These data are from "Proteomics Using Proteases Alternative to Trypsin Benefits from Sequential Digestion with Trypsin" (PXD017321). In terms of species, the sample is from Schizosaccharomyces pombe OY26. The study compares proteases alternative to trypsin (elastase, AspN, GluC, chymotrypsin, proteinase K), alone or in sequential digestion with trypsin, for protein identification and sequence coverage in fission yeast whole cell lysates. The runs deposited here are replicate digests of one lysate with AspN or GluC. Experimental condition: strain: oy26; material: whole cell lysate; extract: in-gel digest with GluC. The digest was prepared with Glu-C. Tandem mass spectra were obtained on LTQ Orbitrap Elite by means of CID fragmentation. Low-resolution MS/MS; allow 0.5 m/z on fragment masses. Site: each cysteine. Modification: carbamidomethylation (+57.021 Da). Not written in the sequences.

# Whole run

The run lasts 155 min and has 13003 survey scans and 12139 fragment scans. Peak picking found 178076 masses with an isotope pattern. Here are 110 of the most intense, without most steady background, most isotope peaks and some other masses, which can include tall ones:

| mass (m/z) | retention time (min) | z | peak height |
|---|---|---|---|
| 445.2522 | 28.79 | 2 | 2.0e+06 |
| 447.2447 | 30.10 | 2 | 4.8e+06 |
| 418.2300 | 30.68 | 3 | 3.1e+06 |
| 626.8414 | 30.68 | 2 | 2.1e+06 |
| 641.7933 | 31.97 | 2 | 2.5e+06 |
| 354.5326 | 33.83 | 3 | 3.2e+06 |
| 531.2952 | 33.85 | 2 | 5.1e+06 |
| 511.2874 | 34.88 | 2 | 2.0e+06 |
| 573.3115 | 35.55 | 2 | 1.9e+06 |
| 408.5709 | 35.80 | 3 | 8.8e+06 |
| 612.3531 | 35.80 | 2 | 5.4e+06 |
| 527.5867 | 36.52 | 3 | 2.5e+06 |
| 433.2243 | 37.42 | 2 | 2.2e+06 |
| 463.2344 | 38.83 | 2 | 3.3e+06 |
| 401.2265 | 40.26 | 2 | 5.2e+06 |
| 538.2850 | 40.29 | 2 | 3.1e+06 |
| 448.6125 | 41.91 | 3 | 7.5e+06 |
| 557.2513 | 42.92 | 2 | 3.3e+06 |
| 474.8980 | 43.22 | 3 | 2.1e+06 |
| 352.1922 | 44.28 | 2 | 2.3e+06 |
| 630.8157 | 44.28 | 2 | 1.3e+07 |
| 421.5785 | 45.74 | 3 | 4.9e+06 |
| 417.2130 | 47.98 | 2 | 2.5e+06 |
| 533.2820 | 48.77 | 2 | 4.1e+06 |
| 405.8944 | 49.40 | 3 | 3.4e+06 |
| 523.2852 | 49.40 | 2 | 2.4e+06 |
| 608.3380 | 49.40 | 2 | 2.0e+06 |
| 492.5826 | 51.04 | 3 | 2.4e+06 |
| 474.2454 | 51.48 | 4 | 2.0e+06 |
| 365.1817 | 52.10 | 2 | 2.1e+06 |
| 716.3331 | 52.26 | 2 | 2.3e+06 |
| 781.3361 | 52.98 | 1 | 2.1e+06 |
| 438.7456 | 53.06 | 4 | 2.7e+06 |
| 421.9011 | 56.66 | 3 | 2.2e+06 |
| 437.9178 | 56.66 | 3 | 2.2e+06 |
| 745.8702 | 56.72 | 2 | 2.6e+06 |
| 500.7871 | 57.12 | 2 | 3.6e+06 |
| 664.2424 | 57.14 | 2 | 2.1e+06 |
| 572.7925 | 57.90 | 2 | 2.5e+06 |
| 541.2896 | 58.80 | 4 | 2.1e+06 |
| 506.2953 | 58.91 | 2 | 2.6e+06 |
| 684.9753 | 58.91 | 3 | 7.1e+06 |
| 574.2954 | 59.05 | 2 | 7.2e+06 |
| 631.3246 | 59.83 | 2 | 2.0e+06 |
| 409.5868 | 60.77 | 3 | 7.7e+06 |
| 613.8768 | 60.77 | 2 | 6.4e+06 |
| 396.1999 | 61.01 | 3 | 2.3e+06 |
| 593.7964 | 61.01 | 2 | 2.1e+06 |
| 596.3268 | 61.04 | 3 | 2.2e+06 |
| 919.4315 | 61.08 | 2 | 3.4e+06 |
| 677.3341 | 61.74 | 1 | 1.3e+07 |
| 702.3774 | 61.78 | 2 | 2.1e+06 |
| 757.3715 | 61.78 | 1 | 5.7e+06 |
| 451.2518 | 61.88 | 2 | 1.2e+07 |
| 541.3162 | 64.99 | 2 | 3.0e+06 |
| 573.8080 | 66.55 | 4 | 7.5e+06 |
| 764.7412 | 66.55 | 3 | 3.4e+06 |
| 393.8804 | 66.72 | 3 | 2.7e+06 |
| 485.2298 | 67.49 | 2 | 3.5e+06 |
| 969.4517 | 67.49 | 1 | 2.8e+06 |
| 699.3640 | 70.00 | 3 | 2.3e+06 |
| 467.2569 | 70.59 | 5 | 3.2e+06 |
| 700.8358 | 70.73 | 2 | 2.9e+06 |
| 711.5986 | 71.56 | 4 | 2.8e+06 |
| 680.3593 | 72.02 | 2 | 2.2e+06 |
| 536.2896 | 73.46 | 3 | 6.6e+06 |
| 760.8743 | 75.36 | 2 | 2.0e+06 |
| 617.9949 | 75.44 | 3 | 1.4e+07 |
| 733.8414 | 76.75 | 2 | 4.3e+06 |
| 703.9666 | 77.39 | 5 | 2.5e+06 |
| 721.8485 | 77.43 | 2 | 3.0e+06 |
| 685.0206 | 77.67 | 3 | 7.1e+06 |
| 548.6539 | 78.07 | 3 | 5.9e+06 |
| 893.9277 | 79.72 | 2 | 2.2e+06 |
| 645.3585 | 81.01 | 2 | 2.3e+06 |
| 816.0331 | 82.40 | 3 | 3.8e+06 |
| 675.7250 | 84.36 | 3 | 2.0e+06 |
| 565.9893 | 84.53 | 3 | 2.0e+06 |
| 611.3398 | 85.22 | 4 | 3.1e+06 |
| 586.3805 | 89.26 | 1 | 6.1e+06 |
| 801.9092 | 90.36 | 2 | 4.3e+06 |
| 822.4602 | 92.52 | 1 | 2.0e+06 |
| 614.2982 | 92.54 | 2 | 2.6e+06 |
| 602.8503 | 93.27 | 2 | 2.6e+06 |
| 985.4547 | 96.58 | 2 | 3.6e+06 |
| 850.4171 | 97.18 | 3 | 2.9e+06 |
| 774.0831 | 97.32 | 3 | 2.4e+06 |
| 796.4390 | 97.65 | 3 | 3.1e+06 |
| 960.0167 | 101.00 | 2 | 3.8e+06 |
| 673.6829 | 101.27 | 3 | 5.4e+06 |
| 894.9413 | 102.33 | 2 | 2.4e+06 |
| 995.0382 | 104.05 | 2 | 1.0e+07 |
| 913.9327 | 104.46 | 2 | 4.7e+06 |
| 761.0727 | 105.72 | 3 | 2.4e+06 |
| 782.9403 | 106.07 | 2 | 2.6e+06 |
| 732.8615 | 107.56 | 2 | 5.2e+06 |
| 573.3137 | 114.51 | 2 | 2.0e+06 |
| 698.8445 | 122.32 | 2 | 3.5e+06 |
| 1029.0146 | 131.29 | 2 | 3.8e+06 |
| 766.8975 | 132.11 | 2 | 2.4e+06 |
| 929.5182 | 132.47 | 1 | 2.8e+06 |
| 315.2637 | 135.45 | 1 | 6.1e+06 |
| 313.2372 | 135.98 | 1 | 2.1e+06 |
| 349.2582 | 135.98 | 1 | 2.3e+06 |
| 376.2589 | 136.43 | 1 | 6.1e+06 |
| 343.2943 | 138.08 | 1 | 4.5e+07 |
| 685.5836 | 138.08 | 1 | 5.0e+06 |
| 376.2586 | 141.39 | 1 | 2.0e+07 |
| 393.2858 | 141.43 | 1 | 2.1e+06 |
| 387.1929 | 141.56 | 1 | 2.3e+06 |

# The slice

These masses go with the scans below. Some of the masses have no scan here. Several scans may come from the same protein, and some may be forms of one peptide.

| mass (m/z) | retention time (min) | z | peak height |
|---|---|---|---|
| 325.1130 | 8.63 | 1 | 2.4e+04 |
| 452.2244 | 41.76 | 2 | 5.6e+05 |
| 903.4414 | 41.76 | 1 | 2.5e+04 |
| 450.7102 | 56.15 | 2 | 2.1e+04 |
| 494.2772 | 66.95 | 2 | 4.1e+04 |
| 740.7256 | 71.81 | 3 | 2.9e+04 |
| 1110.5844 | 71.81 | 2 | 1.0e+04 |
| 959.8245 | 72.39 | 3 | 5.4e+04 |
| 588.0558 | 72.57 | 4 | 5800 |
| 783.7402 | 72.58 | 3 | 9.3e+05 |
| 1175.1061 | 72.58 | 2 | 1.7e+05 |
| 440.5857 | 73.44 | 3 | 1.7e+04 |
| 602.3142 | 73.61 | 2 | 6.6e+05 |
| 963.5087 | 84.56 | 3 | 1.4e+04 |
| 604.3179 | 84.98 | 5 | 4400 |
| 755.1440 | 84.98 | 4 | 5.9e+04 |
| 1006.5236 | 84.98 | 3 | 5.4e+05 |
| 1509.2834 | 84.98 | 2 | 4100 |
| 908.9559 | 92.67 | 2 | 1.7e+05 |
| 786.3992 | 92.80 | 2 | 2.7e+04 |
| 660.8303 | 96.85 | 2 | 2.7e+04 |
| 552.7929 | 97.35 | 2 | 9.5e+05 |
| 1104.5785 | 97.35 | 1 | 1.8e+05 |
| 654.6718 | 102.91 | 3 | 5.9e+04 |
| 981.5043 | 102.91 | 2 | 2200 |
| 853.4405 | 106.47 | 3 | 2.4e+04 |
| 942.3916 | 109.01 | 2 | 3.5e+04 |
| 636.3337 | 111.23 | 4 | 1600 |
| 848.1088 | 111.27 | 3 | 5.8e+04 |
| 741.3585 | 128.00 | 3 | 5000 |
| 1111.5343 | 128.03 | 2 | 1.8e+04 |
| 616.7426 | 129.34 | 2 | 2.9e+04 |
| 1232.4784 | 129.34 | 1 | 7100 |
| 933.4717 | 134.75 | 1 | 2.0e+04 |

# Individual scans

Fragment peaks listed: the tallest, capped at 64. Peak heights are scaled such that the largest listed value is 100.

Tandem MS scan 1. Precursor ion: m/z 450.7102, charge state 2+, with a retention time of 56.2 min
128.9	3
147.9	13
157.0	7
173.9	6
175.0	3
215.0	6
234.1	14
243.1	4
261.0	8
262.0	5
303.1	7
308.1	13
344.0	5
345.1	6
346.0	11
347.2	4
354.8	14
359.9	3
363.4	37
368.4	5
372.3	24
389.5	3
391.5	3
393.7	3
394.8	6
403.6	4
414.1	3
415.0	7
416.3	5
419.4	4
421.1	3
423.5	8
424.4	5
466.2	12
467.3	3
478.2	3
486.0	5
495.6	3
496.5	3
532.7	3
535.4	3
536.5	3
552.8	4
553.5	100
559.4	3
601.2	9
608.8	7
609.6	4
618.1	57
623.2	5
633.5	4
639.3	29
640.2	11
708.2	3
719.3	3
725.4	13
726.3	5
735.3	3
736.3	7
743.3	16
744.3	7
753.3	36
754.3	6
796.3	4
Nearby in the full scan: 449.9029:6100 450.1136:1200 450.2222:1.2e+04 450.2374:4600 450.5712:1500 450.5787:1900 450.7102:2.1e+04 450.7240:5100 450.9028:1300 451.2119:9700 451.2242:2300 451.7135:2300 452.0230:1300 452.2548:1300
Possible sequences: not identified

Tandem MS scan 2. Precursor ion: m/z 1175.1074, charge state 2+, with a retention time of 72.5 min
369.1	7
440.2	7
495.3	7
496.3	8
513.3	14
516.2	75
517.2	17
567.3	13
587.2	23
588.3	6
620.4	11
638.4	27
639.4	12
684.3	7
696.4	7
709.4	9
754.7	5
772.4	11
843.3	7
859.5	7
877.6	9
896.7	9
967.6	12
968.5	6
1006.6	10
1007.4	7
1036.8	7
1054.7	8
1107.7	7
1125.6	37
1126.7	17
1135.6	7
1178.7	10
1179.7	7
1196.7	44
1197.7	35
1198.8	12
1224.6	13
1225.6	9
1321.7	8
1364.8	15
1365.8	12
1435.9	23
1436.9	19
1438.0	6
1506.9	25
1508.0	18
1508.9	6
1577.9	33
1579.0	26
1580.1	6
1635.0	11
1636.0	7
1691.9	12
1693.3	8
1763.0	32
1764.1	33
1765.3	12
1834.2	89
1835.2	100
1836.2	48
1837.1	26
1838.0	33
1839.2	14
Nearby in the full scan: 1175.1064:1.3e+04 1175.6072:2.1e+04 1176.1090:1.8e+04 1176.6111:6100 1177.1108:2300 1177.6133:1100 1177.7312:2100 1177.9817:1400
Possible sequences:
- KLATVPTGGAASAAPAAAAGGAAPAAEE [firm, 99%]
Fragment assignments:
m/z 495.3: b5-H2O
m/z 496.3: b5-NH3
m/z 513.3: b5
m/z 516.2: y5
m/z 517.2: y5 13C
m/z 587.2: y6
m/z 588.3: y6 13C
m/z 772.4: y9
m/z 843.3: y10
m/z 896.7: b10
m/z 967.6: b11
m/z 968.5: b11 13C
m/z 1036.8: b12-H2O
m/z 1054.7: b12
m/z 1107.7: b13-H2O
m/z 1125.6: b13
m/z 1126.7: b13 13C
m/z 1135.6: y14-H2O
m/z 1178.7: b14-H2O
m/z 1196.7: b14
m/z 1197.7: b14 13C
m/z 1224.6: y15
m/z 1225.6: y15 13C
m/z 1364.8: b16
m/z 1365.8: b16 13C
m/z 1435.9: b17
m/z 1436.9: b17 13C
m/z 1506.9: b18
m/z 1508.0: b18 13C
m/z 1577.9: b19
m/z 1579.0: b19 13C
m/z 1635.0: b20
m/z 1636.0: b20 13C
m/z 1691.9: b21
m/z 1763.0: b22
m/z 1764.1: b22 13C
m/z 1834.2: b23
m/z 1835.2: b23 13C

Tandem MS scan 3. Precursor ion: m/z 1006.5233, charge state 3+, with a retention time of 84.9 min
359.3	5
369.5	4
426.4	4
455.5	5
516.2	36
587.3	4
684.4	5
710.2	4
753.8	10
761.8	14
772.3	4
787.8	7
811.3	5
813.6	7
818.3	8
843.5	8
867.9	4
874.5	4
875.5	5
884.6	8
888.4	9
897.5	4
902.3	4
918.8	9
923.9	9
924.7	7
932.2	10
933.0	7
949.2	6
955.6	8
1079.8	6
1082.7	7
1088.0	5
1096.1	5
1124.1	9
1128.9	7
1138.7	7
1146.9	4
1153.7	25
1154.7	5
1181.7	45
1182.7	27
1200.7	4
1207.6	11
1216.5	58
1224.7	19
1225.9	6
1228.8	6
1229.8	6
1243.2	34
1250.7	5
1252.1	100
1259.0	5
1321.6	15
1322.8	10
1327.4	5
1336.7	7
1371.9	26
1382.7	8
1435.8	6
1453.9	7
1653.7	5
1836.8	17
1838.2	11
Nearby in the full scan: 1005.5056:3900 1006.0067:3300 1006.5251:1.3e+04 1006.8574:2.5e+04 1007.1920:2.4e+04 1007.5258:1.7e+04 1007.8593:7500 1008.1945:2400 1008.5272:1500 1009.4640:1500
Against scan 2, this peptide measures about 668.35 Da heavier. The peaks in common include scan 2's y5, y6, y9, y10 and y15. Moved by the same mass: that scan's b5 to 1181.7 (b12 here).
Possible sequences:
- LIAAGNEKLATVPTGGAASAAPAAAAGGAAPAAEE [good, 90%]
Fragment assignments:
m/z 369.5: b4
m/z 426.4: b5
m/z 516.2: y5
m/z 587.3: y6
m/z 772.3: y9
m/z 843.5: y10
m/z 888.4: b20-H2O(2+)
m/z 897.5: b20(2+)
m/z 1082.7: b11
m/z 1088.0: b25(2+)
m/z 1153.7: y14
m/z 1154.7: y14 13C
m/z 1181.7: b12
m/z 1182.7: b12 13C
m/z 1216.5: b29(2+)
m/z 1224.7: y15
m/z 1252.1: b30(2+)
m/z 1382.7: y17
m/z 1453.9: y18
m/z 1836.8: y23

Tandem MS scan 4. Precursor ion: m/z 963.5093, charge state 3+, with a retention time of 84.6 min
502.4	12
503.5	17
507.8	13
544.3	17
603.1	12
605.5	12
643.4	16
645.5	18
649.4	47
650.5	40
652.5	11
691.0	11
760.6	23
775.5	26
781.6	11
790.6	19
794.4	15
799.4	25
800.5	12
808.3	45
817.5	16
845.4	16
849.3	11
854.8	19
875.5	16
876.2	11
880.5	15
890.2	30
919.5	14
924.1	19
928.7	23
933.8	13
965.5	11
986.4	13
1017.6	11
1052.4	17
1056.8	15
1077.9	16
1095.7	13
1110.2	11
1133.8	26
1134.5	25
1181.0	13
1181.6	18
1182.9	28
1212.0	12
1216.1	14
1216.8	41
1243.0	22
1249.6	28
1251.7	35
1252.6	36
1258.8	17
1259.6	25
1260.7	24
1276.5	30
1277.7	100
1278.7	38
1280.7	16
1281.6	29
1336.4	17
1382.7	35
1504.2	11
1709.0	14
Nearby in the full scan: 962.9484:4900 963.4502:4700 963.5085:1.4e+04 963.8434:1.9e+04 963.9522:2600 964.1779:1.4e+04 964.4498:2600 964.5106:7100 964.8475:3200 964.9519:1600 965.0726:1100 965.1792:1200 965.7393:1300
Against scan 3, the neutral mass is about 129.04 Da lighter. Shared peaks include scan 3's b12, b29(2+) and b30(2+). Moved by the same mass: scan 3's y9 to 643.4 (y8 here), y15 to 1095.7 (y14 here).
Possible sequences:
- LIAAGNEKLATVPTGGAASAAPAAAAGGAAPAAE [good, 90%]
Fragment assignments:
m/z 643.4: y8
m/z 924.1: b21-H2O(2+)
m/z 1052.4: b24(2+)
m/z 1095.7: y14
m/z 1181.0: b28(2+)
m/z 1181.6: b12
m/z 1216.1: b29(2+)
m/z 1251.7: b30(2+)

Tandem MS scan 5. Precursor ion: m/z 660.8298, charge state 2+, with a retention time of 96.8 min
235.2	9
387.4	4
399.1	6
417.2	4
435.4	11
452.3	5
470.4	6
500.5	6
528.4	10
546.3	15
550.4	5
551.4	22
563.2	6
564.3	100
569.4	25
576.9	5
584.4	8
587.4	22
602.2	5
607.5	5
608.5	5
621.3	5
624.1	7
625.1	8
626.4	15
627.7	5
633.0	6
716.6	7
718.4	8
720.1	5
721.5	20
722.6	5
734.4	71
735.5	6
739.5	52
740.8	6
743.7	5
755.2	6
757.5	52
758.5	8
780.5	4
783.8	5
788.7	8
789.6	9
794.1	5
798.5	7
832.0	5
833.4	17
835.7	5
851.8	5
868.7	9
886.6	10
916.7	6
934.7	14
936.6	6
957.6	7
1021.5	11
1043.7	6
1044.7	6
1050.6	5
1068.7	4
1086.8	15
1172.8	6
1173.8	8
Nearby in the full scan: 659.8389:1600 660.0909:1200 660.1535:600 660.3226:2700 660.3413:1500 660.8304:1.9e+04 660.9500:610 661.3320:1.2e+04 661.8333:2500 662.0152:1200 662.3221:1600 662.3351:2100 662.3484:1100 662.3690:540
Possible sequences:
- SVLSTVGIEAESE [firm, 99%]
Fragment assignments:
m/z 235.2: y2
m/z 387.4: b4
m/z 417.2: y4-H2O
m/z 435.4: y4
m/z 470.4: b5-H2O
m/z 546.3: y5-H2O
m/z 564.3: y5
m/z 569.4: b6-H2O
m/z 587.4: b6
m/z 626.4: b7-H2O
m/z 734.4: y7
m/z 735.5: y7 13C
m/z 739.5: b8-H2O
m/z 757.5: b8
m/z 758.5: b8 13C
m/z 833.4: y8
m/z 886.6: b9
m/z 934.7: y9
m/z 957.6: b10
m/z 1021.5: y10
m/z 1068.7: b11-H2O
m/z 1173.8: b12

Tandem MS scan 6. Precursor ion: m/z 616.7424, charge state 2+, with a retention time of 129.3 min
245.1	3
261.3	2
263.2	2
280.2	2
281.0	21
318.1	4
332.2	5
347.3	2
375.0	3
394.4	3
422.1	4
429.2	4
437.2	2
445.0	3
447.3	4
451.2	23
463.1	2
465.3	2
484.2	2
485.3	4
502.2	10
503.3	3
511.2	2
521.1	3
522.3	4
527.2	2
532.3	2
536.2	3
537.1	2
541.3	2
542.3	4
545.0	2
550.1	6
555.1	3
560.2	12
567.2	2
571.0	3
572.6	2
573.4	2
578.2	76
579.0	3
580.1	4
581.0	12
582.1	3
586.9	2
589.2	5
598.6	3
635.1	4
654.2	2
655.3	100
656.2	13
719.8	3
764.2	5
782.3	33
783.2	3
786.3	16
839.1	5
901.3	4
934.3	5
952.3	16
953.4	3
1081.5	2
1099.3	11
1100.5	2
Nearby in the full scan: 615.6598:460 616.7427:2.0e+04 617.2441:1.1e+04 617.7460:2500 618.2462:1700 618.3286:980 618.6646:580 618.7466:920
Possible sequences:
- SDEDMGFGLFD [firm, 99%]
Fragment assignments:
m/z 263.2: y2-H2O
m/z 281.0: y2
m/z 332.2: b3
m/z 429.2: b4-H2O
m/z 447.3: b4
m/z 451.2: y4
m/z 560.2: b5-H2O
m/z 578.2: b5
m/z 579.0: b5 13C
m/z 635.1: b6
m/z 655.3: y6
m/z 656.2: y6 13C
m/z 764.2: b7-H2O
m/z 782.3: b7
m/z 783.2: b7 13C
m/z 786.3: y7
m/z 901.3: y8
m/z 934.3: b9-H2O
m/z 952.3: b9
m/z 953.4: b9 13C
m/z 1081.5: b10-H2O
m/z 1099.3: b10
m/z 1100.5: b10 13C

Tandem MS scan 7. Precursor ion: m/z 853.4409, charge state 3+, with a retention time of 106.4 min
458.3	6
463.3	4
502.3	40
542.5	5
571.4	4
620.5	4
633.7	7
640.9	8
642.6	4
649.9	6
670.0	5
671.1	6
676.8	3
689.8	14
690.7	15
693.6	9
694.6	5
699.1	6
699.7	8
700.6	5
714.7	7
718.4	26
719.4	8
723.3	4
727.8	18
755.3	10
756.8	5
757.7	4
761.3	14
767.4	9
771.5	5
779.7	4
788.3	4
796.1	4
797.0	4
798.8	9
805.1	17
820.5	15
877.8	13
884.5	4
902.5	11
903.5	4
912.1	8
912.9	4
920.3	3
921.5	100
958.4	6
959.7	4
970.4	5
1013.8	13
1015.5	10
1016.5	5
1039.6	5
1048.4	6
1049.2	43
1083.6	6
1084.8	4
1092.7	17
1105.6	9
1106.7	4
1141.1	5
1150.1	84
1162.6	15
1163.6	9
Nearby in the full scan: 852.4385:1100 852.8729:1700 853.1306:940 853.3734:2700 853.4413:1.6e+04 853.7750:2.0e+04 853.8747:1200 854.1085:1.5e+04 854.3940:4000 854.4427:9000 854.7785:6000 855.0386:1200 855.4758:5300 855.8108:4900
Possible sequences:
- M[Oxidation]KYLAAYLLLTVGGKDSPSASDIE [good, 90%]
Fragment assignments:
m/z 463.3: y4
m/z 699.1: b12(2+)
m/z 718.4: y7
m/z 719.4: y7 13C
m/z 727.8: b13(2+)
m/z 877.8: b16(2+)
m/z 902.5: y9-H2O
m/z 903.5: y9-H2O 13C
m/z 920.3: y9
m/z 921.5: b17(2+)
m/z 1083.6: b9
m/z 1084.8: b9 13C
m/z 1105.6: y11
m/z 1106.7: y11 13C
m/z 1162.6: y12
m/z 1163.6: y12 13C

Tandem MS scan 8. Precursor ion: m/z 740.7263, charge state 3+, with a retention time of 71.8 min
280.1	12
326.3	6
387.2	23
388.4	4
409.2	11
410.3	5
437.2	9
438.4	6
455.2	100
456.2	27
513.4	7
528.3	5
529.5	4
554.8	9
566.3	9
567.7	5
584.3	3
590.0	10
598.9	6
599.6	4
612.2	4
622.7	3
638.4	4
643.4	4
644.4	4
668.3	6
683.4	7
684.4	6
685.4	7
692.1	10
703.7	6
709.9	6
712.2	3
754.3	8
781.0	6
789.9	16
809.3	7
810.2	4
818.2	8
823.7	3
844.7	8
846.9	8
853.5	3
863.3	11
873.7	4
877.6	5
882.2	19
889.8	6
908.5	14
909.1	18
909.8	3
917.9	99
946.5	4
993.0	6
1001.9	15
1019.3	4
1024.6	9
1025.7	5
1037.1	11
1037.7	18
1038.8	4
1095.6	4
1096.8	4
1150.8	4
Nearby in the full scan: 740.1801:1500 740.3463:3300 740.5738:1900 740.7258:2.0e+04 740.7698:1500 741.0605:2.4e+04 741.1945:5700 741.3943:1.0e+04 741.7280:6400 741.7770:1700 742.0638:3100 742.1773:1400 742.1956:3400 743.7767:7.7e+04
Compared with scan 2, this peptide measures about 129.04 Da lighter. Shared peaks include that scan's b5. Shifted by that mass: that scan's y5 to 387.2 (y4 here), y9 to 643.4 (y8 here), y15 to 1095.6 (y14 here).
Possible sequences:
- KLATVPTGGAASAAPAAAAGGAAPAAE [good, 90%]
Fragment assignments:
m/z 387.2: y4
m/z 388.4: y4 13C
m/z 513.4: b5
m/z 590.0: b14-H2O(2+)
m/z 598.9: b14(2+)
m/z 643.4: y8
m/z 789.9: b19(2+)
m/z 818.2: b20(2+)
m/z 882.2: b22(2+)
m/z 908.5: b23-H2O(2+)
m/z 917.9: b23(2+)
m/z 1001.9: b25(2+)
m/z 1024.6: y13
m/z 1025.7: y13 13C
m/z 1037.1: b26(2+)
m/z 1095.6: y14

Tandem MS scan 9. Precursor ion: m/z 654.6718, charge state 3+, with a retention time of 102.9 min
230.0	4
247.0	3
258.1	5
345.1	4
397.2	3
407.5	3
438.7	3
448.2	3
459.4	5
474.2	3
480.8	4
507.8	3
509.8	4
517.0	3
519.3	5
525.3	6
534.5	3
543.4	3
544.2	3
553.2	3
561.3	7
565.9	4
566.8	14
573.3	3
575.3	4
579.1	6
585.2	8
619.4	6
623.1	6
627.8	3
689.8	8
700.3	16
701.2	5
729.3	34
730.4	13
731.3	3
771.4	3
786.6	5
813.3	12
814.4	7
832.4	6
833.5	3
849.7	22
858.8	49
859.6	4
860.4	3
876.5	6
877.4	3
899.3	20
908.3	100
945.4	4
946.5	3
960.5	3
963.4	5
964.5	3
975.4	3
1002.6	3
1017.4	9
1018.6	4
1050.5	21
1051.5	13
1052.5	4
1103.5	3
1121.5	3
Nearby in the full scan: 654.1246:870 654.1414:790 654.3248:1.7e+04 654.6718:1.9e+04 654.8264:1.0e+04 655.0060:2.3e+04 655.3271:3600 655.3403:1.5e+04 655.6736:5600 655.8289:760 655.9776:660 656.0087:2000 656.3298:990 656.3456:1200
Possible sequences:
- VKTLMTSALGFLDGHGSVE [firm, 99%]
Fragment assignments:
m/z 247.0: y2
m/z 480.8: y9(2+)
m/z 565.9: y11(2+)
m/z 573.3: b5
m/z 575.3: b11(2+)
m/z 585.2: y6
m/z 700.3: y7
m/z 701.2: y7 13C
m/z 813.3: y8
m/z 832.4: b8
m/z 833.5: b8 13C
m/z 849.7: b17-H2O(2+) or b17-NH3(2+)
m/z 858.8: b17(2+)
m/z 899.3: b18-H2O(2+) or b18-NH3(2+)
m/z 908.3: b18(2+)
m/z 945.4: b9
m/z 960.5: y9
m/z 1002.6: b10
m/z 1017.4: y10
m/z 1018.6: y10 13C

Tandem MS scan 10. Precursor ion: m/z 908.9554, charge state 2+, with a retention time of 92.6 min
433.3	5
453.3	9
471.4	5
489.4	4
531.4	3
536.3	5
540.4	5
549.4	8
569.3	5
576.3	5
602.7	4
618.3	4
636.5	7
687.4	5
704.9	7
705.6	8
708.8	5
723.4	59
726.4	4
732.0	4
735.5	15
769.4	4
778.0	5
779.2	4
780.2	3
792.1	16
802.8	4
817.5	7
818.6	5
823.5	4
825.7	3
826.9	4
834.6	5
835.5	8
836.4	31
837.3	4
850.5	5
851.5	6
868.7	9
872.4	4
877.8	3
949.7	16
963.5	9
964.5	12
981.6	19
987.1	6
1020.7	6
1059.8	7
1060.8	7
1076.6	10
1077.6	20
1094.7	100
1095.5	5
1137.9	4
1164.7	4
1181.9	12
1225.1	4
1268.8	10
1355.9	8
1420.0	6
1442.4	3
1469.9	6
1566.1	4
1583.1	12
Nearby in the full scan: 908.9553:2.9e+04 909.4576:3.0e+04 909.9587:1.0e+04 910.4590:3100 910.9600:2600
Possible sequences:
- LGAGVGNNNALISSSGGLSE [firm, 99%]
Fragment assignments:
m/z 531.4: y6-H2O
m/z 549.4: y6
m/z 569.3: b7
m/z 636.5: y7
m/z 705.6: y8-H2O
m/z 723.4: y8
m/z 769.4: a9
m/z 836.4: y9
m/z 837.3: y9 13C
m/z 850.5: b10-H2O
m/z 851.5: b10-NH3
m/z 868.7: b10
m/z 949.7: y10
m/z 963.5: b11-H2O
m/z 964.5: b11-NH3
m/z 981.6: b11
m/z 1020.7: y11
m/z 1076.6: b12-H2O
m/z 1077.6: b12-NH3
m/z 1094.7: b12
m/z 1095.5: b12 13C
m/z 1164.7: b13-NH3
m/z 1181.9: b13
m/z 1268.8: b14
m/z 1355.9: b15
m/z 1420.0: y15
m/z 1469.9: b17
m/z 1583.1: b18

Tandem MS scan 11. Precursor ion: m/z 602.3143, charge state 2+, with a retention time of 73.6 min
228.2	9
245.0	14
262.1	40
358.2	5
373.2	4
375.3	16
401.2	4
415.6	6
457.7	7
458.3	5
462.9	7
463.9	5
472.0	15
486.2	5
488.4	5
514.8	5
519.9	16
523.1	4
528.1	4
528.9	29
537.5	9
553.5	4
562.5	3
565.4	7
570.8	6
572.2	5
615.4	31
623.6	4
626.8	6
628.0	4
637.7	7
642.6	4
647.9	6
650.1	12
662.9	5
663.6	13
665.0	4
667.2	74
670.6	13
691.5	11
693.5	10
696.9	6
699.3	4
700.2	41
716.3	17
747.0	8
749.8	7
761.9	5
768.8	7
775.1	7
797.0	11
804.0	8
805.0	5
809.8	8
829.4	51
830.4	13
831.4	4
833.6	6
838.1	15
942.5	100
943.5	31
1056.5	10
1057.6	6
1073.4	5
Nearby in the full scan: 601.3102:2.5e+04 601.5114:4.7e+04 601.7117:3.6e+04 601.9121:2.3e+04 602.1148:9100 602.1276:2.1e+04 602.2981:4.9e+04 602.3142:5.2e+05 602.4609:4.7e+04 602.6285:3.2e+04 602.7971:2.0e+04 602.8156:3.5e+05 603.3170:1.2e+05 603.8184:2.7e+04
Possible sequences:
- SERIETLINE [firm, 99%]
Fragment assignments:
m/z 245.0: y2-NH3
m/z 262.1: y2
m/z 373.2: b3
m/z 375.3: y3
m/z 458.3: a4
m/z 472.0: b8(2+)
m/z 486.2: b4
m/z 528.9: b9(2+)
m/z 572.2: y5-NH3
m/z 615.4: b5
m/z 699.3: b6-NH3
m/z 716.3: b6
m/z 829.4: b7
m/z 830.4: b7 13C
m/z 942.5: b8
m/z 943.5: b8 13C
m/z 1056.5: b9
m/z 1057.6: b9 13C

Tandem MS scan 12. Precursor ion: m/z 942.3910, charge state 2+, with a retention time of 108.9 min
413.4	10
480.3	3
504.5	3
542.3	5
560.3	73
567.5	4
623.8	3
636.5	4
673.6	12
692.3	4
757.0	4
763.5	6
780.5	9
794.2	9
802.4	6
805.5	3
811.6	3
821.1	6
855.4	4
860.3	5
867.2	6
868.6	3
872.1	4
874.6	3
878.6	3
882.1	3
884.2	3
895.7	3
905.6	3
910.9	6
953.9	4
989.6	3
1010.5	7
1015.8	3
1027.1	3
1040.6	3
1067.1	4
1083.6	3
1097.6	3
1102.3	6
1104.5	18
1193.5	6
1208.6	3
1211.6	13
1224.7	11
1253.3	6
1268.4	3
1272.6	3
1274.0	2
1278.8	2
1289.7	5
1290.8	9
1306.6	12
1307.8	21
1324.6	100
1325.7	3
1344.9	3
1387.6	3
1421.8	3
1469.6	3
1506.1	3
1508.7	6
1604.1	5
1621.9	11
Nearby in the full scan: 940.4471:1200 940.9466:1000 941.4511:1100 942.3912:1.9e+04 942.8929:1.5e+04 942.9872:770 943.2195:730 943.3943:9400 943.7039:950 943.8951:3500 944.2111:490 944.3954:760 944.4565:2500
Possible sequences:
- FACTNWDDSNLPSLDE [firm, 99%]
Fragment assignments:
m/z 480.3: b4
m/z 542.3: y5-H2O
m/z 560.3: y5
m/z 673.6: y6
m/z 763.5: b6-NH3
m/z 780.5: b6
m/z 874.6: y8
m/z 878.6: b7-NH3
m/z 989.6: y9
m/z 1010.5: b8
m/z 1097.6: b9
m/z 1104.5: y10
m/z 1193.5: b10-H2O
m/z 1211.6: b10
m/z 1272.6: y11-H2O
m/z 1290.8: y11
m/z 1306.6: b11-H2O
m/z 1307.8: b11-NH3
m/z 1324.6: b11
m/z 1325.7: b11 13C
m/z 1387.6: y12-NH3
m/z 1421.8: b12
m/z 1508.7: b13
m/z 1621.9: b14

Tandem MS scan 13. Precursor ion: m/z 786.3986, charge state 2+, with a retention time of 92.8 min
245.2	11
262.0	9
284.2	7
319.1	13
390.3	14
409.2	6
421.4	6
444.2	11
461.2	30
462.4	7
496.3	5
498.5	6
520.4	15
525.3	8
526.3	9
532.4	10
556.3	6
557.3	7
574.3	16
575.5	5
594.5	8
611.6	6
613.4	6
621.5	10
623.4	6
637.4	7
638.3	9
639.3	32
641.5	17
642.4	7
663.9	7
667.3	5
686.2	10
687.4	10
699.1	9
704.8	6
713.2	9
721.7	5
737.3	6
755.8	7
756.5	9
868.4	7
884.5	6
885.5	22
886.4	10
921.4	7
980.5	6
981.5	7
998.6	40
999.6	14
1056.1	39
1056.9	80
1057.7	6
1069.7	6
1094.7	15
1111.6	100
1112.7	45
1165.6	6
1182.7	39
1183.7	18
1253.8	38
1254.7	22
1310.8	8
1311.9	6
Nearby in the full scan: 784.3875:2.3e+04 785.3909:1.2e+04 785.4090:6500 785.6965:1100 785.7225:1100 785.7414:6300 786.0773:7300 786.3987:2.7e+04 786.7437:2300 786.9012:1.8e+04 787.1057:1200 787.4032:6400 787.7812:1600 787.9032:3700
Possible sequences:
- LNGKDIDELIAAGNE [firm, 99%]
Fragment assignments:
m/z 245.2: y2-NH3
m/z 262.0: y2
m/z 319.1: y3
m/z 390.3: y4
m/z 444.2: y5-NH3
m/z 461.2: y5
m/z 462.4: y5 13C
m/z 557.3: y6-NH3
m/z 574.3: y6
m/z 613.4: a6
m/z 623.4: b6-H2O
m/z 641.5: b6
m/z 642.4: b6 13C
m/z 663.9: y13-H2O(2+)
m/z 687.4: y7
m/z 713.2: b14(2+)
m/z 756.5: b7
m/z 868.4: b8-NH3
m/z 885.5: b8
m/z 886.4: b8 13C
m/z 980.5: b9-H2O
m/z 981.5: b9-NH3
m/z 998.6: b9
m/z 999.6: b9 13C
m/z 1094.7: b10-NH3
m/z 1111.6: b10
m/z 1112.7: b10 13C
m/z 1165.6: b11-NH3
m/z 1182.7: b11
m/z 1183.7: b11 13C
m/z 1253.8: b12
m/z 1254.7: b12 13C
m/z 1310.8: b13
m/z 1311.9: b13 13C

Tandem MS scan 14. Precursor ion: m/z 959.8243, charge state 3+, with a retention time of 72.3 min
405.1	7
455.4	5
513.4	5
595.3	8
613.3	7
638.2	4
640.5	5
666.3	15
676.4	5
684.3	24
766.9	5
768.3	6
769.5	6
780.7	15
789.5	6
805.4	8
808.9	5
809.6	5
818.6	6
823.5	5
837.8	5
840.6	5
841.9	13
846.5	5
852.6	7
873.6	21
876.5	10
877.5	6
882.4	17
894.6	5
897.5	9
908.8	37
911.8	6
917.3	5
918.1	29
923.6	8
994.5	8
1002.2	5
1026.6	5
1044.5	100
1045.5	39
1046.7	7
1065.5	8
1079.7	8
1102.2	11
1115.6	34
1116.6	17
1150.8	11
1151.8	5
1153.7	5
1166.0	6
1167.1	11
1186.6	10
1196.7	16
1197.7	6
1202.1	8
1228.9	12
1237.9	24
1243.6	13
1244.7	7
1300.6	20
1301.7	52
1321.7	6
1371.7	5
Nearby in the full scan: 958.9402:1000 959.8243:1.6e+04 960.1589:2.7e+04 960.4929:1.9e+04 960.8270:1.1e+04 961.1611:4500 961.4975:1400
Relative to scan 2, this peptide measures about 528.25 Da heavier. Recurring here: that scan's b5 and b14. Shifted by that mass: that scan's y5 to 1044.5 (y10 here), y6 to 1115.6 (y11 here), y9 to 1300.6 (y14 here), y10 to 1371.7 (y15 here).
Possible sequences:
- KLATVPTGGAASAAPAAAAGGAAPAAEEAAKEE [firm, 99%]
Fragment assignments:
m/z 513.4: b5
m/z 676.4: y6
m/z 768.3: b8
m/z 780.7: b19-H2O(2+)
m/z 789.5: b19(2+)
m/z 805.4: y7
m/z 841.9: y19(2+)
m/z 846.5: b21(2+)
m/z 876.5: y8
m/z 877.5: y8 13C
m/z 882.4: b22(2+)
m/z 908.8: b23-H2O(2+)
m/z 1044.5: y10
m/z 1045.5: y10 13C
m/z 1115.6: y11
m/z 1116.6: y11 13C
m/z 1186.6: y12
m/z 1196.7: b14
m/z 1197.7: b14 13C
m/z 1202.1: b29(2+)
m/z 1243.6: y13
m/z 1244.7: y13 13C
m/z 1300.6: y14
m/z 1371.7: y15

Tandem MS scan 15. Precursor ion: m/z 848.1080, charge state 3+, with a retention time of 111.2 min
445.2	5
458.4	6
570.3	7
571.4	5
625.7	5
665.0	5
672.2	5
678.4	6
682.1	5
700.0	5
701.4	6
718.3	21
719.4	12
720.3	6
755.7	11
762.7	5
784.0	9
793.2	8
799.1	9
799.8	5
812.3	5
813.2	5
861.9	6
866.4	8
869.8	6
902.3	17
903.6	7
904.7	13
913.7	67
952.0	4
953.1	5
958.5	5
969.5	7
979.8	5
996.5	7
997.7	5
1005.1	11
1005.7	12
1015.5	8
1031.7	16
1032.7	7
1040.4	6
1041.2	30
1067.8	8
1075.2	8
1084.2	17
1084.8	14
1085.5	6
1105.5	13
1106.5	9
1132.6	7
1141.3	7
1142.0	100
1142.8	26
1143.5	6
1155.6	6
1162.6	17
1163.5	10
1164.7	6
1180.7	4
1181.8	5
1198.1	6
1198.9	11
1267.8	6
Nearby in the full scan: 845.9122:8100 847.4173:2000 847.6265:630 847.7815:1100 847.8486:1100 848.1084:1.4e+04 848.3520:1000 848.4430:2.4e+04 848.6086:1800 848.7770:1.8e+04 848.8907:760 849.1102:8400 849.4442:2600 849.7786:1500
Against scan 7, the neutral mass is about 16.00 Da lighter. Recurring here: that scan's y7, y11 and y12. Shifted by that mass, divided by the ion's charge: that scan's b9 to 1067.8, b16(2+) to 869.8.
Possible sequences:
- MKYLAAYLLLTVGGKDSPSASDIE [firm, 99%]
Fragment assignments:
m/z 445.2: y4-H2O
m/z 678.4: b6
m/z 718.3: y7
m/z 869.8: b16(2+)
m/z 902.3: y9-H2O
m/z 1005.1: b19(2+)
m/z 1031.7: b20-H2O(2+)
m/z 1067.8: b9
m/z 1084.2: b21(2+)
m/z 1105.5: y11
m/z 1106.5: y11 13C
m/z 1142.0: y22(2+) or b22(2+)
m/z 1162.6: y12
m/z 1163.5: y12 13C
m/z 1180.7: b10

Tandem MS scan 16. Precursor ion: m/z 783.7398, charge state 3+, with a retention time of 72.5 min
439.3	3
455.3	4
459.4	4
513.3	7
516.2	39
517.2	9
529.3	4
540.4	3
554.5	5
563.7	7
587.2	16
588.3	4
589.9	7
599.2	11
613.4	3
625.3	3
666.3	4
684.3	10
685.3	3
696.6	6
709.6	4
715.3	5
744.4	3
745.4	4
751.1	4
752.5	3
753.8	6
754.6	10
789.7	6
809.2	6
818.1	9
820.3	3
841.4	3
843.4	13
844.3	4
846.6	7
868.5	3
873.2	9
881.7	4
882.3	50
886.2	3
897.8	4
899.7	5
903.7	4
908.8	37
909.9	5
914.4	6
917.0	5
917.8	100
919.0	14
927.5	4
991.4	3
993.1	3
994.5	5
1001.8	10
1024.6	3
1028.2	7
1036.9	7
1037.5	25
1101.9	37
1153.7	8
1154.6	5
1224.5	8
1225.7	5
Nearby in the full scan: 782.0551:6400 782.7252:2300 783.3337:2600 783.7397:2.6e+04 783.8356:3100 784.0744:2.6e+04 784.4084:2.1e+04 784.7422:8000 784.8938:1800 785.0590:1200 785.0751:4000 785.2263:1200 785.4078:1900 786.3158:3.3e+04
The same neutral mass as scan 2, in a different charge state and at about the same time. The peaks in common include scan 2's b5, y5, y6, y10 and y15.
Possible sequences:
- KLATVPTGGAASAAPAAAAGGAAPAAEE [good, 90%]
Fragment assignments:
m/z 513.3: b5
m/z 516.2: y5
m/z 517.2: y5 13C
m/z 587.2: y6
m/z 588.3: y6 13C
m/z 599.2: b14(2+)
m/z 715.3: y8
m/z 818.1: b20(2+)
m/z 843.4: y10
m/z 844.3: y10 13C
m/z 846.6: b21(2+)
m/z 873.2: b22-H2O(2+) or b22-NH3(2+)
m/z 882.3: b22(2+)
m/z 914.4: y11
m/z 917.8: b23(2+)
m/z 1001.8: b25(2+)
m/z 1037.5: b12-NH3 or b26(2+)
m/z 1101.9: b27(2+)
m/z 1153.7: y14
m/z 1154.6: y14 13C
m/z 1224.5: y15
m/z 1225.7: y15 13C

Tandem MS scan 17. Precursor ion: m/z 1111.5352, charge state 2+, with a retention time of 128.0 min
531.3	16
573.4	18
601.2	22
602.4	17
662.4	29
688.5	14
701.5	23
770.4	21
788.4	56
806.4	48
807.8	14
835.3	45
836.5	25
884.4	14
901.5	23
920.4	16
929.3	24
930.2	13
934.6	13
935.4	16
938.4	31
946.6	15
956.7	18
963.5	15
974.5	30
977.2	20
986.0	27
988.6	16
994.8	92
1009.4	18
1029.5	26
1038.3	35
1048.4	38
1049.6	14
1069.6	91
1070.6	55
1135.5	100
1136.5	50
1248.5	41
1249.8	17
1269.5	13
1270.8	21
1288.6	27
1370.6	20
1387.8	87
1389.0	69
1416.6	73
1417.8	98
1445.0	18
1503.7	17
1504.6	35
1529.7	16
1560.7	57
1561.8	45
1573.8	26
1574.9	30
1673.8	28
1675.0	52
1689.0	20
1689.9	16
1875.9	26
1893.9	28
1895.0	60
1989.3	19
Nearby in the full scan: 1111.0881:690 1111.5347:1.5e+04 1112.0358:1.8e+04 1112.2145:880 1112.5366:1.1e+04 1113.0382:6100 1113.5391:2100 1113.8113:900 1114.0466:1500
Possible sequences:
- SGAIGYLGSPAISNVGEDWLSE [firm, 99%]
Fragment assignments:
m/z 531.3: b6-H2O
m/z 662.4: b7
m/z 701.5: b8-H2O
m/z 788.4: b9-H2O
m/z 806.4: b9
m/z 835.3: y7
m/z 836.5: y7 13C
m/z 934.6: y8
m/z 974.5: b11
m/z 1048.4: y9
m/z 1049.6: y9 13C
m/z 1069.6: b12-H2O
m/z 1070.6: b12-H2O 13C
m/z 1135.5: y10
m/z 1136.5: y10 13C
m/z 1248.5: y11
m/z 1288.6: b14
m/z 1387.8: b15
m/z 1389.0: b15 13C
m/z 1416.6: y13
m/z 1503.7: y14
m/z 1560.7: y15
m/z 1561.8: y15 13C
m/z 1573.8: b17
m/z 1574.9: b17 13C
m/z 1673.8: y16
m/z 1875.9: y18-H2O
m/z 1893.9: y18

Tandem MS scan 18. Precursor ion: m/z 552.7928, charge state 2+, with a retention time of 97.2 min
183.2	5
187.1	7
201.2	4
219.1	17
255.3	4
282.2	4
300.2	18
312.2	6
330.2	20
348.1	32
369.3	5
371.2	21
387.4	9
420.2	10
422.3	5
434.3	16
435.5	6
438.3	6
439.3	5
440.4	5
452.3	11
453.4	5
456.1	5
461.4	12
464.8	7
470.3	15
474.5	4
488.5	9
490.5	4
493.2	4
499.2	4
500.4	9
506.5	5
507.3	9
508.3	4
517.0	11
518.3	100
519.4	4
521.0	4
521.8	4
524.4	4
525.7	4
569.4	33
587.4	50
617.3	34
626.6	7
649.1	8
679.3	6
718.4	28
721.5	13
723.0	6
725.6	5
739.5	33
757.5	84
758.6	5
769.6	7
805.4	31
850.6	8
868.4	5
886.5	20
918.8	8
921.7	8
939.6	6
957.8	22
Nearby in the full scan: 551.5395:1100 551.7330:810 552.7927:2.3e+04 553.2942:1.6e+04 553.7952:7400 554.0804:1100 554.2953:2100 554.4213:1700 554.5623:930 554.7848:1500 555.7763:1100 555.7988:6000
Against scan 5, the neutral mass is about 216.07 Da lighter. The peaks in common include that scan's b4, b6, b8 and b9. Moved by the same mass: scan 5's y4 to 219.1 (y2 here), y5 to 348.1 (y3 here), y7 to 518.3 (y5 here), y8 to 617.3 (y6 here), y9 to 718.4 (y7 here).
Possible sequences:
- SVLSTVGIEAE [firm, 99%]
Fragment assignments:
m/z 187.1: b2
m/z 201.2: y2-H2O
m/z 219.1: y2
m/z 282.2: b3-H2O
m/z 300.2: b3
m/z 330.2: y3-H2O
m/z 348.1: y3
m/z 369.3: b4-H2O
m/z 387.4: b4
m/z 461.4: y4
m/z 470.3: b5-H2O
m/z 518.3: y5
m/z 519.4: y5 13C
m/z 569.4: b6-H2O
m/z 587.4: b6
m/z 617.3: y6
m/z 718.4: y7
m/z 739.5: b8-H2O
m/z 757.5: b8
m/z 758.6: b8 13C
m/z 805.4: y8
m/z 868.4: b9-H2O
m/z 886.5: b9
m/z 939.6: b10-H2O

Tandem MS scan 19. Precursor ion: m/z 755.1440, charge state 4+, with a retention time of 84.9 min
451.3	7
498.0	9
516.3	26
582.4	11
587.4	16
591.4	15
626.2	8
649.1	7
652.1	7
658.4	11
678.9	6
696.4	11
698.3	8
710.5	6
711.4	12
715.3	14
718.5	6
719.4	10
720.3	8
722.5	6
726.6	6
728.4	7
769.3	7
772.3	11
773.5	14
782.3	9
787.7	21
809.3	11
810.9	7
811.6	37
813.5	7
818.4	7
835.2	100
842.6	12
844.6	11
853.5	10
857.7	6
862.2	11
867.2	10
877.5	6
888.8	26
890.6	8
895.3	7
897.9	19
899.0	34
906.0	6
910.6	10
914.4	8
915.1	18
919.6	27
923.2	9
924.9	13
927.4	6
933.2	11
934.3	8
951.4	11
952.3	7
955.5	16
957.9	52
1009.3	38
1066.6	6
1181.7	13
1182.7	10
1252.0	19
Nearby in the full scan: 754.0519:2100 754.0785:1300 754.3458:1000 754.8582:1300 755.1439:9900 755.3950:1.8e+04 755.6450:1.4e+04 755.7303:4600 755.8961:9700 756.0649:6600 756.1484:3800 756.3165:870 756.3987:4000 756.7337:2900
The same neutral mass as scan 3, at another charge and at about the same time. Shared peaks include that scan's b12, b20(2+), b30(2+), y5, y6 and y9.
Possible sequences:
- LIAAGNEKLATVPTGGAASAAPAAAAGGAAPAAEE [good, 90%]
Fragment assignments:
m/z 516.3: y5
m/z 587.4: y6
m/z 591.4: b12(2+)
m/z 658.4: y7
m/z 715.3: y8
m/z 772.3: y9
m/z 862.2: b19(2+)
m/z 897.9: b20(2+)
m/z 910.6: b9
m/z 914.4: y11
m/z 933.2: b21(2+)
m/z 1181.7: b12
m/z 1182.7: b12 13C
m/z 1252.0: b30(2+)

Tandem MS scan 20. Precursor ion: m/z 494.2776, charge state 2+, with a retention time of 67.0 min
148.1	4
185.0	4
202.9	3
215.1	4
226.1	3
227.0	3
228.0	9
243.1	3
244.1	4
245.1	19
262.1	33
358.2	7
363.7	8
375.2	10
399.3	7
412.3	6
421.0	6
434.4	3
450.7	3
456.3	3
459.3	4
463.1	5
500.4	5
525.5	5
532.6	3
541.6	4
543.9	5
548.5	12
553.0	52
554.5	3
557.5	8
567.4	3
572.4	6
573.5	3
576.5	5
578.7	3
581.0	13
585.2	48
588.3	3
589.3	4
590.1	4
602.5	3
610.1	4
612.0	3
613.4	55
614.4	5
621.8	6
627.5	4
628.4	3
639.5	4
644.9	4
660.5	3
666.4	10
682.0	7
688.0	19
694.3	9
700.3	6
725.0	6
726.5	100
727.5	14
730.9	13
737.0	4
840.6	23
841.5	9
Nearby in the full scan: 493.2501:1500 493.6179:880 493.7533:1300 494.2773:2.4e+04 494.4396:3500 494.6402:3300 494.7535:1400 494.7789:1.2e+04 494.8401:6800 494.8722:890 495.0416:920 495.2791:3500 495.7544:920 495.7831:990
Against scan 11, this peptide measures about 216.07 Da lighter. The peaks in common include scan 11's y2 and y3. Shifted by that mass: that scan's b5 to 399.3 (b3 here), b6 to 500.4 (b4 here), b7 to 613.4 (b5 here), b8 to 726.5 (b6 here), b9 to 840.6 (b7 here).
Possible sequences:
- RIETLINE [firm, 98%]
Fragment assignments:
m/z 148.1: y1
m/z 244.1: y2-H2O
m/z 245.1: y2-NH3
m/z 262.1: y2
m/z 358.2: y3-NH3
m/z 375.2: y3
m/z 399.3: b3
m/z 500.4: b4
m/z 572.4: y5-NH3
m/z 573.5: y5-NH3 13C
m/z 589.3: y5
m/z 613.4: b5
m/z 614.4: b5 13C
m/z 726.5: b6
m/z 727.5: b6 13C
m/z 840.6: b7
m/z 841.5: b7 13C

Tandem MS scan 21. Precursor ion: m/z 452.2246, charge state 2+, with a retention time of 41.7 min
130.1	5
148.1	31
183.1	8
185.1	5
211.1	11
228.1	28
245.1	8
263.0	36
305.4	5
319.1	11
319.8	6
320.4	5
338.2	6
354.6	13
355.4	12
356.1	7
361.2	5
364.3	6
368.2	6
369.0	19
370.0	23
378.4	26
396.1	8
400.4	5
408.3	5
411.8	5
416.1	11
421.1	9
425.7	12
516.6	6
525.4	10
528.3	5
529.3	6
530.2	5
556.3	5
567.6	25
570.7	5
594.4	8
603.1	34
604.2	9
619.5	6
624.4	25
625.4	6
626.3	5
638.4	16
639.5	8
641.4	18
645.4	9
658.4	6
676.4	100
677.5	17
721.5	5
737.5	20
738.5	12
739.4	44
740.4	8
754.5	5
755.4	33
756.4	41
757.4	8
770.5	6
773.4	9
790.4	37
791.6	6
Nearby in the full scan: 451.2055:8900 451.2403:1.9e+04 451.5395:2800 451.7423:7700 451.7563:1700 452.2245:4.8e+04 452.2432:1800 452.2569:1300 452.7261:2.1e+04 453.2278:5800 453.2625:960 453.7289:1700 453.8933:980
Possible sequences:
- LNGKDIDE [firm, 99%]
Fragment assignments:
m/z 130.1: y1-H2O
m/z 148.1: y1
m/z 211.1: b2-NH3
m/z 228.1: b2
m/z 245.1: y2-H2O
m/z 263.0: y2
m/z 528.3: b5
m/z 619.5: y5
m/z 624.4: b6-NH3
m/z 625.4: b6-NH3 13C
m/z 641.4: b6
m/z 658.4: y6-H2O
m/z 676.4: y6
m/z 677.5: y6 13C
m/z 739.4: b7-NH3
m/z 740.4: b7-NH3 13C
m/z 756.4: b7
m/z 757.4: b7 13C
m/z 773.4: y7-NH3
m/z 790.4: y7
m/z 791.6: y7 13C

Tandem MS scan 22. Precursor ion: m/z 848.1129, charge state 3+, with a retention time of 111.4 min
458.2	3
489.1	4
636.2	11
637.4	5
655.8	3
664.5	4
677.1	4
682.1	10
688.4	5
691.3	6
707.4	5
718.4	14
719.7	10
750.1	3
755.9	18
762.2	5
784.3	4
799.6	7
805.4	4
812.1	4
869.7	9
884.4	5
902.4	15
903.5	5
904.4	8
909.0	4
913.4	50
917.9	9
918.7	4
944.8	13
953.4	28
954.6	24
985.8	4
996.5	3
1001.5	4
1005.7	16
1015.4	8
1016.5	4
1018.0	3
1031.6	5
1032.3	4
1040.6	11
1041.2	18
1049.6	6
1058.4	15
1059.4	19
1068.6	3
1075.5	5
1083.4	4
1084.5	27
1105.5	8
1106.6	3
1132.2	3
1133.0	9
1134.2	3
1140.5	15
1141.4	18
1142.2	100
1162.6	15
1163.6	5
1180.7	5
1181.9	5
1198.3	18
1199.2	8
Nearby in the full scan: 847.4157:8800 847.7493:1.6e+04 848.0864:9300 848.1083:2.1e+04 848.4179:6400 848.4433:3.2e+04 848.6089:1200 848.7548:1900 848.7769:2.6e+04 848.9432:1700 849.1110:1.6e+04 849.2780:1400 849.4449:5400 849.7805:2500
Same precursor as scan 15 and at about the same time. Recurring here: scan 15's b10, b16(2+), b21(2+), y7, y11 and y12.
Possible sequences:
- MKYLAAYLLLTVGGKDSPSASDIE [good, 90%]
Fragment assignments:
m/z 682.1: y14(2+) or b12-H2O(2+)
m/z 718.4: y7
m/z 719.7: b13(2+)
m/z 805.4: y8
m/z 812.1: b15(2+)
m/z 869.7: b16(2+)
m/z 902.4: y9-H2O
m/z 903.5: y9-H2O 13C
m/z 913.4: b17(2+)
m/z 1040.6: b20(2+)
m/z 1049.6: b9-H2O
m/z 1084.5: b21(2+)
m/z 1105.5: y11
m/z 1106.6: y11 13C
m/z 1142.2: y22(2+)
m/z 1162.6: y12
m/z 1163.6: y12 13C
m/z 1180.7: b10
m/z 1198.3: b23(2+)

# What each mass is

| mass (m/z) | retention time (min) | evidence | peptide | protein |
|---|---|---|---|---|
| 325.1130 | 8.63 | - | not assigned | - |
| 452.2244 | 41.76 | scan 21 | LNGKDIDE | rpp201 |
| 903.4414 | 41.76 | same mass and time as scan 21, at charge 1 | LNGKDIDE | rpp201 |
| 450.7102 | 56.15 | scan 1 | not assigned | - |
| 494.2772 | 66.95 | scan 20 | RIETLINE | rpp201 |
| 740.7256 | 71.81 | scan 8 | KLATVPTGGAASAAPAAAAGGAAPAAE | rpp201 |
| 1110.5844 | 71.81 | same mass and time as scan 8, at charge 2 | KLATVPTGGAASAAPAAAAGGAAPAAE | rpp201 |
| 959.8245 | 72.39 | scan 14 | KLATVPTGGAASAAPAAAAGGAAPAAEEAAKEE | rpp201 |
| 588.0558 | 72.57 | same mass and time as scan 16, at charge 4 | KLATVPTGGAASAAPAAAAGGAAPAAEE | rpp201 |
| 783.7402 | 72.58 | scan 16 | KLATVPTGGAASAAPAAAAGGAAPAAEE | rpp201 |
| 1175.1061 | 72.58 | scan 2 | KLATVPTGGAASAAPAAAAGGAAPAAEE | rpp201 |
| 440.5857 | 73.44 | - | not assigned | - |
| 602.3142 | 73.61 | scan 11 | SERIETLINE | rpp201 |
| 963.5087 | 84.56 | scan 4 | LIAAGNEKLATVPTGGAASAAPAAAAGGAAPAAE | rpp201 |
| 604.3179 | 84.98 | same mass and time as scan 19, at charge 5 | LIAAGNEKLATVPTGGAASAAPAAAAGGAAPAAEE | rpp201 |
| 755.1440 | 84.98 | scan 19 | LIAAGNEKLATVPTGGAASAAPAAAAGGAAPAAEE | rpp201 |
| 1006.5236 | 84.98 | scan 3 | LIAAGNEKLATVPTGGAASAAPAAAAGGAAPAAEE | rpp201 |
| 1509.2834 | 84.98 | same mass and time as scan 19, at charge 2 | LIAAGNEKLATVPTGGAASAAPAAAAGGAAPAAEE | rpp201 |
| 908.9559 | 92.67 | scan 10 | LGAGVGNNNALISSSGGLSE | asl1 |
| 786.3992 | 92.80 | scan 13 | LNGKDIDELIAAGNE | rpp201 |
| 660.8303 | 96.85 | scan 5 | SVLSTVGIEAESE | rpp201 |
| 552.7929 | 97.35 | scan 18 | SVLSTVGIEAE | rpp201 (or a close relative) |
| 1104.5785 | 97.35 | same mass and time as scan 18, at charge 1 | SVLSTVGIEAE | rpp201 (or a close relative) |
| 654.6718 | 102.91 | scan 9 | VKTLMTSALGFLDGHGSVE | asl1 |
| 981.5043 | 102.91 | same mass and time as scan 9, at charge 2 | VKTLMTSALGFLDGHGSVE | asl1 |
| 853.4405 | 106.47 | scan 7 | M[Oxidation]KYLAAYLLLTVGGKDSPSASDIE | rpp201 |
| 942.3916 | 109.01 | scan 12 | FACTNWDDSNLPSLDE | asl1 |
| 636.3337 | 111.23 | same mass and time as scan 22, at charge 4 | MKYLAAYLLLTVGGKDSPSASDIE | rpp201 |
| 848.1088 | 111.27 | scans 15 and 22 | MKYLAAYLLLTVGGKDSPSASDIE | rpp201 |
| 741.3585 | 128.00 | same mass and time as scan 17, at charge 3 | SGAIGYLGSPAISNVGEDWLSE | asl1 |
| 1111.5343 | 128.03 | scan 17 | SGAIGYLGSPAISNVGEDWLSE | asl1 |
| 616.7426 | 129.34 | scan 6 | SDEDMGFGLFD | rpp201 (or a close relative) |
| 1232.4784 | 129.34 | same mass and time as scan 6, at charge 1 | SDEDMGFGLFD | rpp201 (or a close relative) |
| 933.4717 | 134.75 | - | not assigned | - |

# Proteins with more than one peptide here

- Scans 2, 3, 4, 5, 6, 7, 8, 11, 13, 14, 15, 16, 18, 19, 20, 21 and 22: 13 peptides of Large ribosomal subunit protein P2A (rpp201, P08094). These scans cover residues 1-93 and 100-110 of its 110 residues. 2 of the peptides could also come from a close relative.
- Scans 9, 10, 12 and 17: 4 peptides of Alkali-sensitive linkage protein 1 (asl1, Q09788). These scans cover residues 394-415, 459-493 and 504-523 of its 530 residues.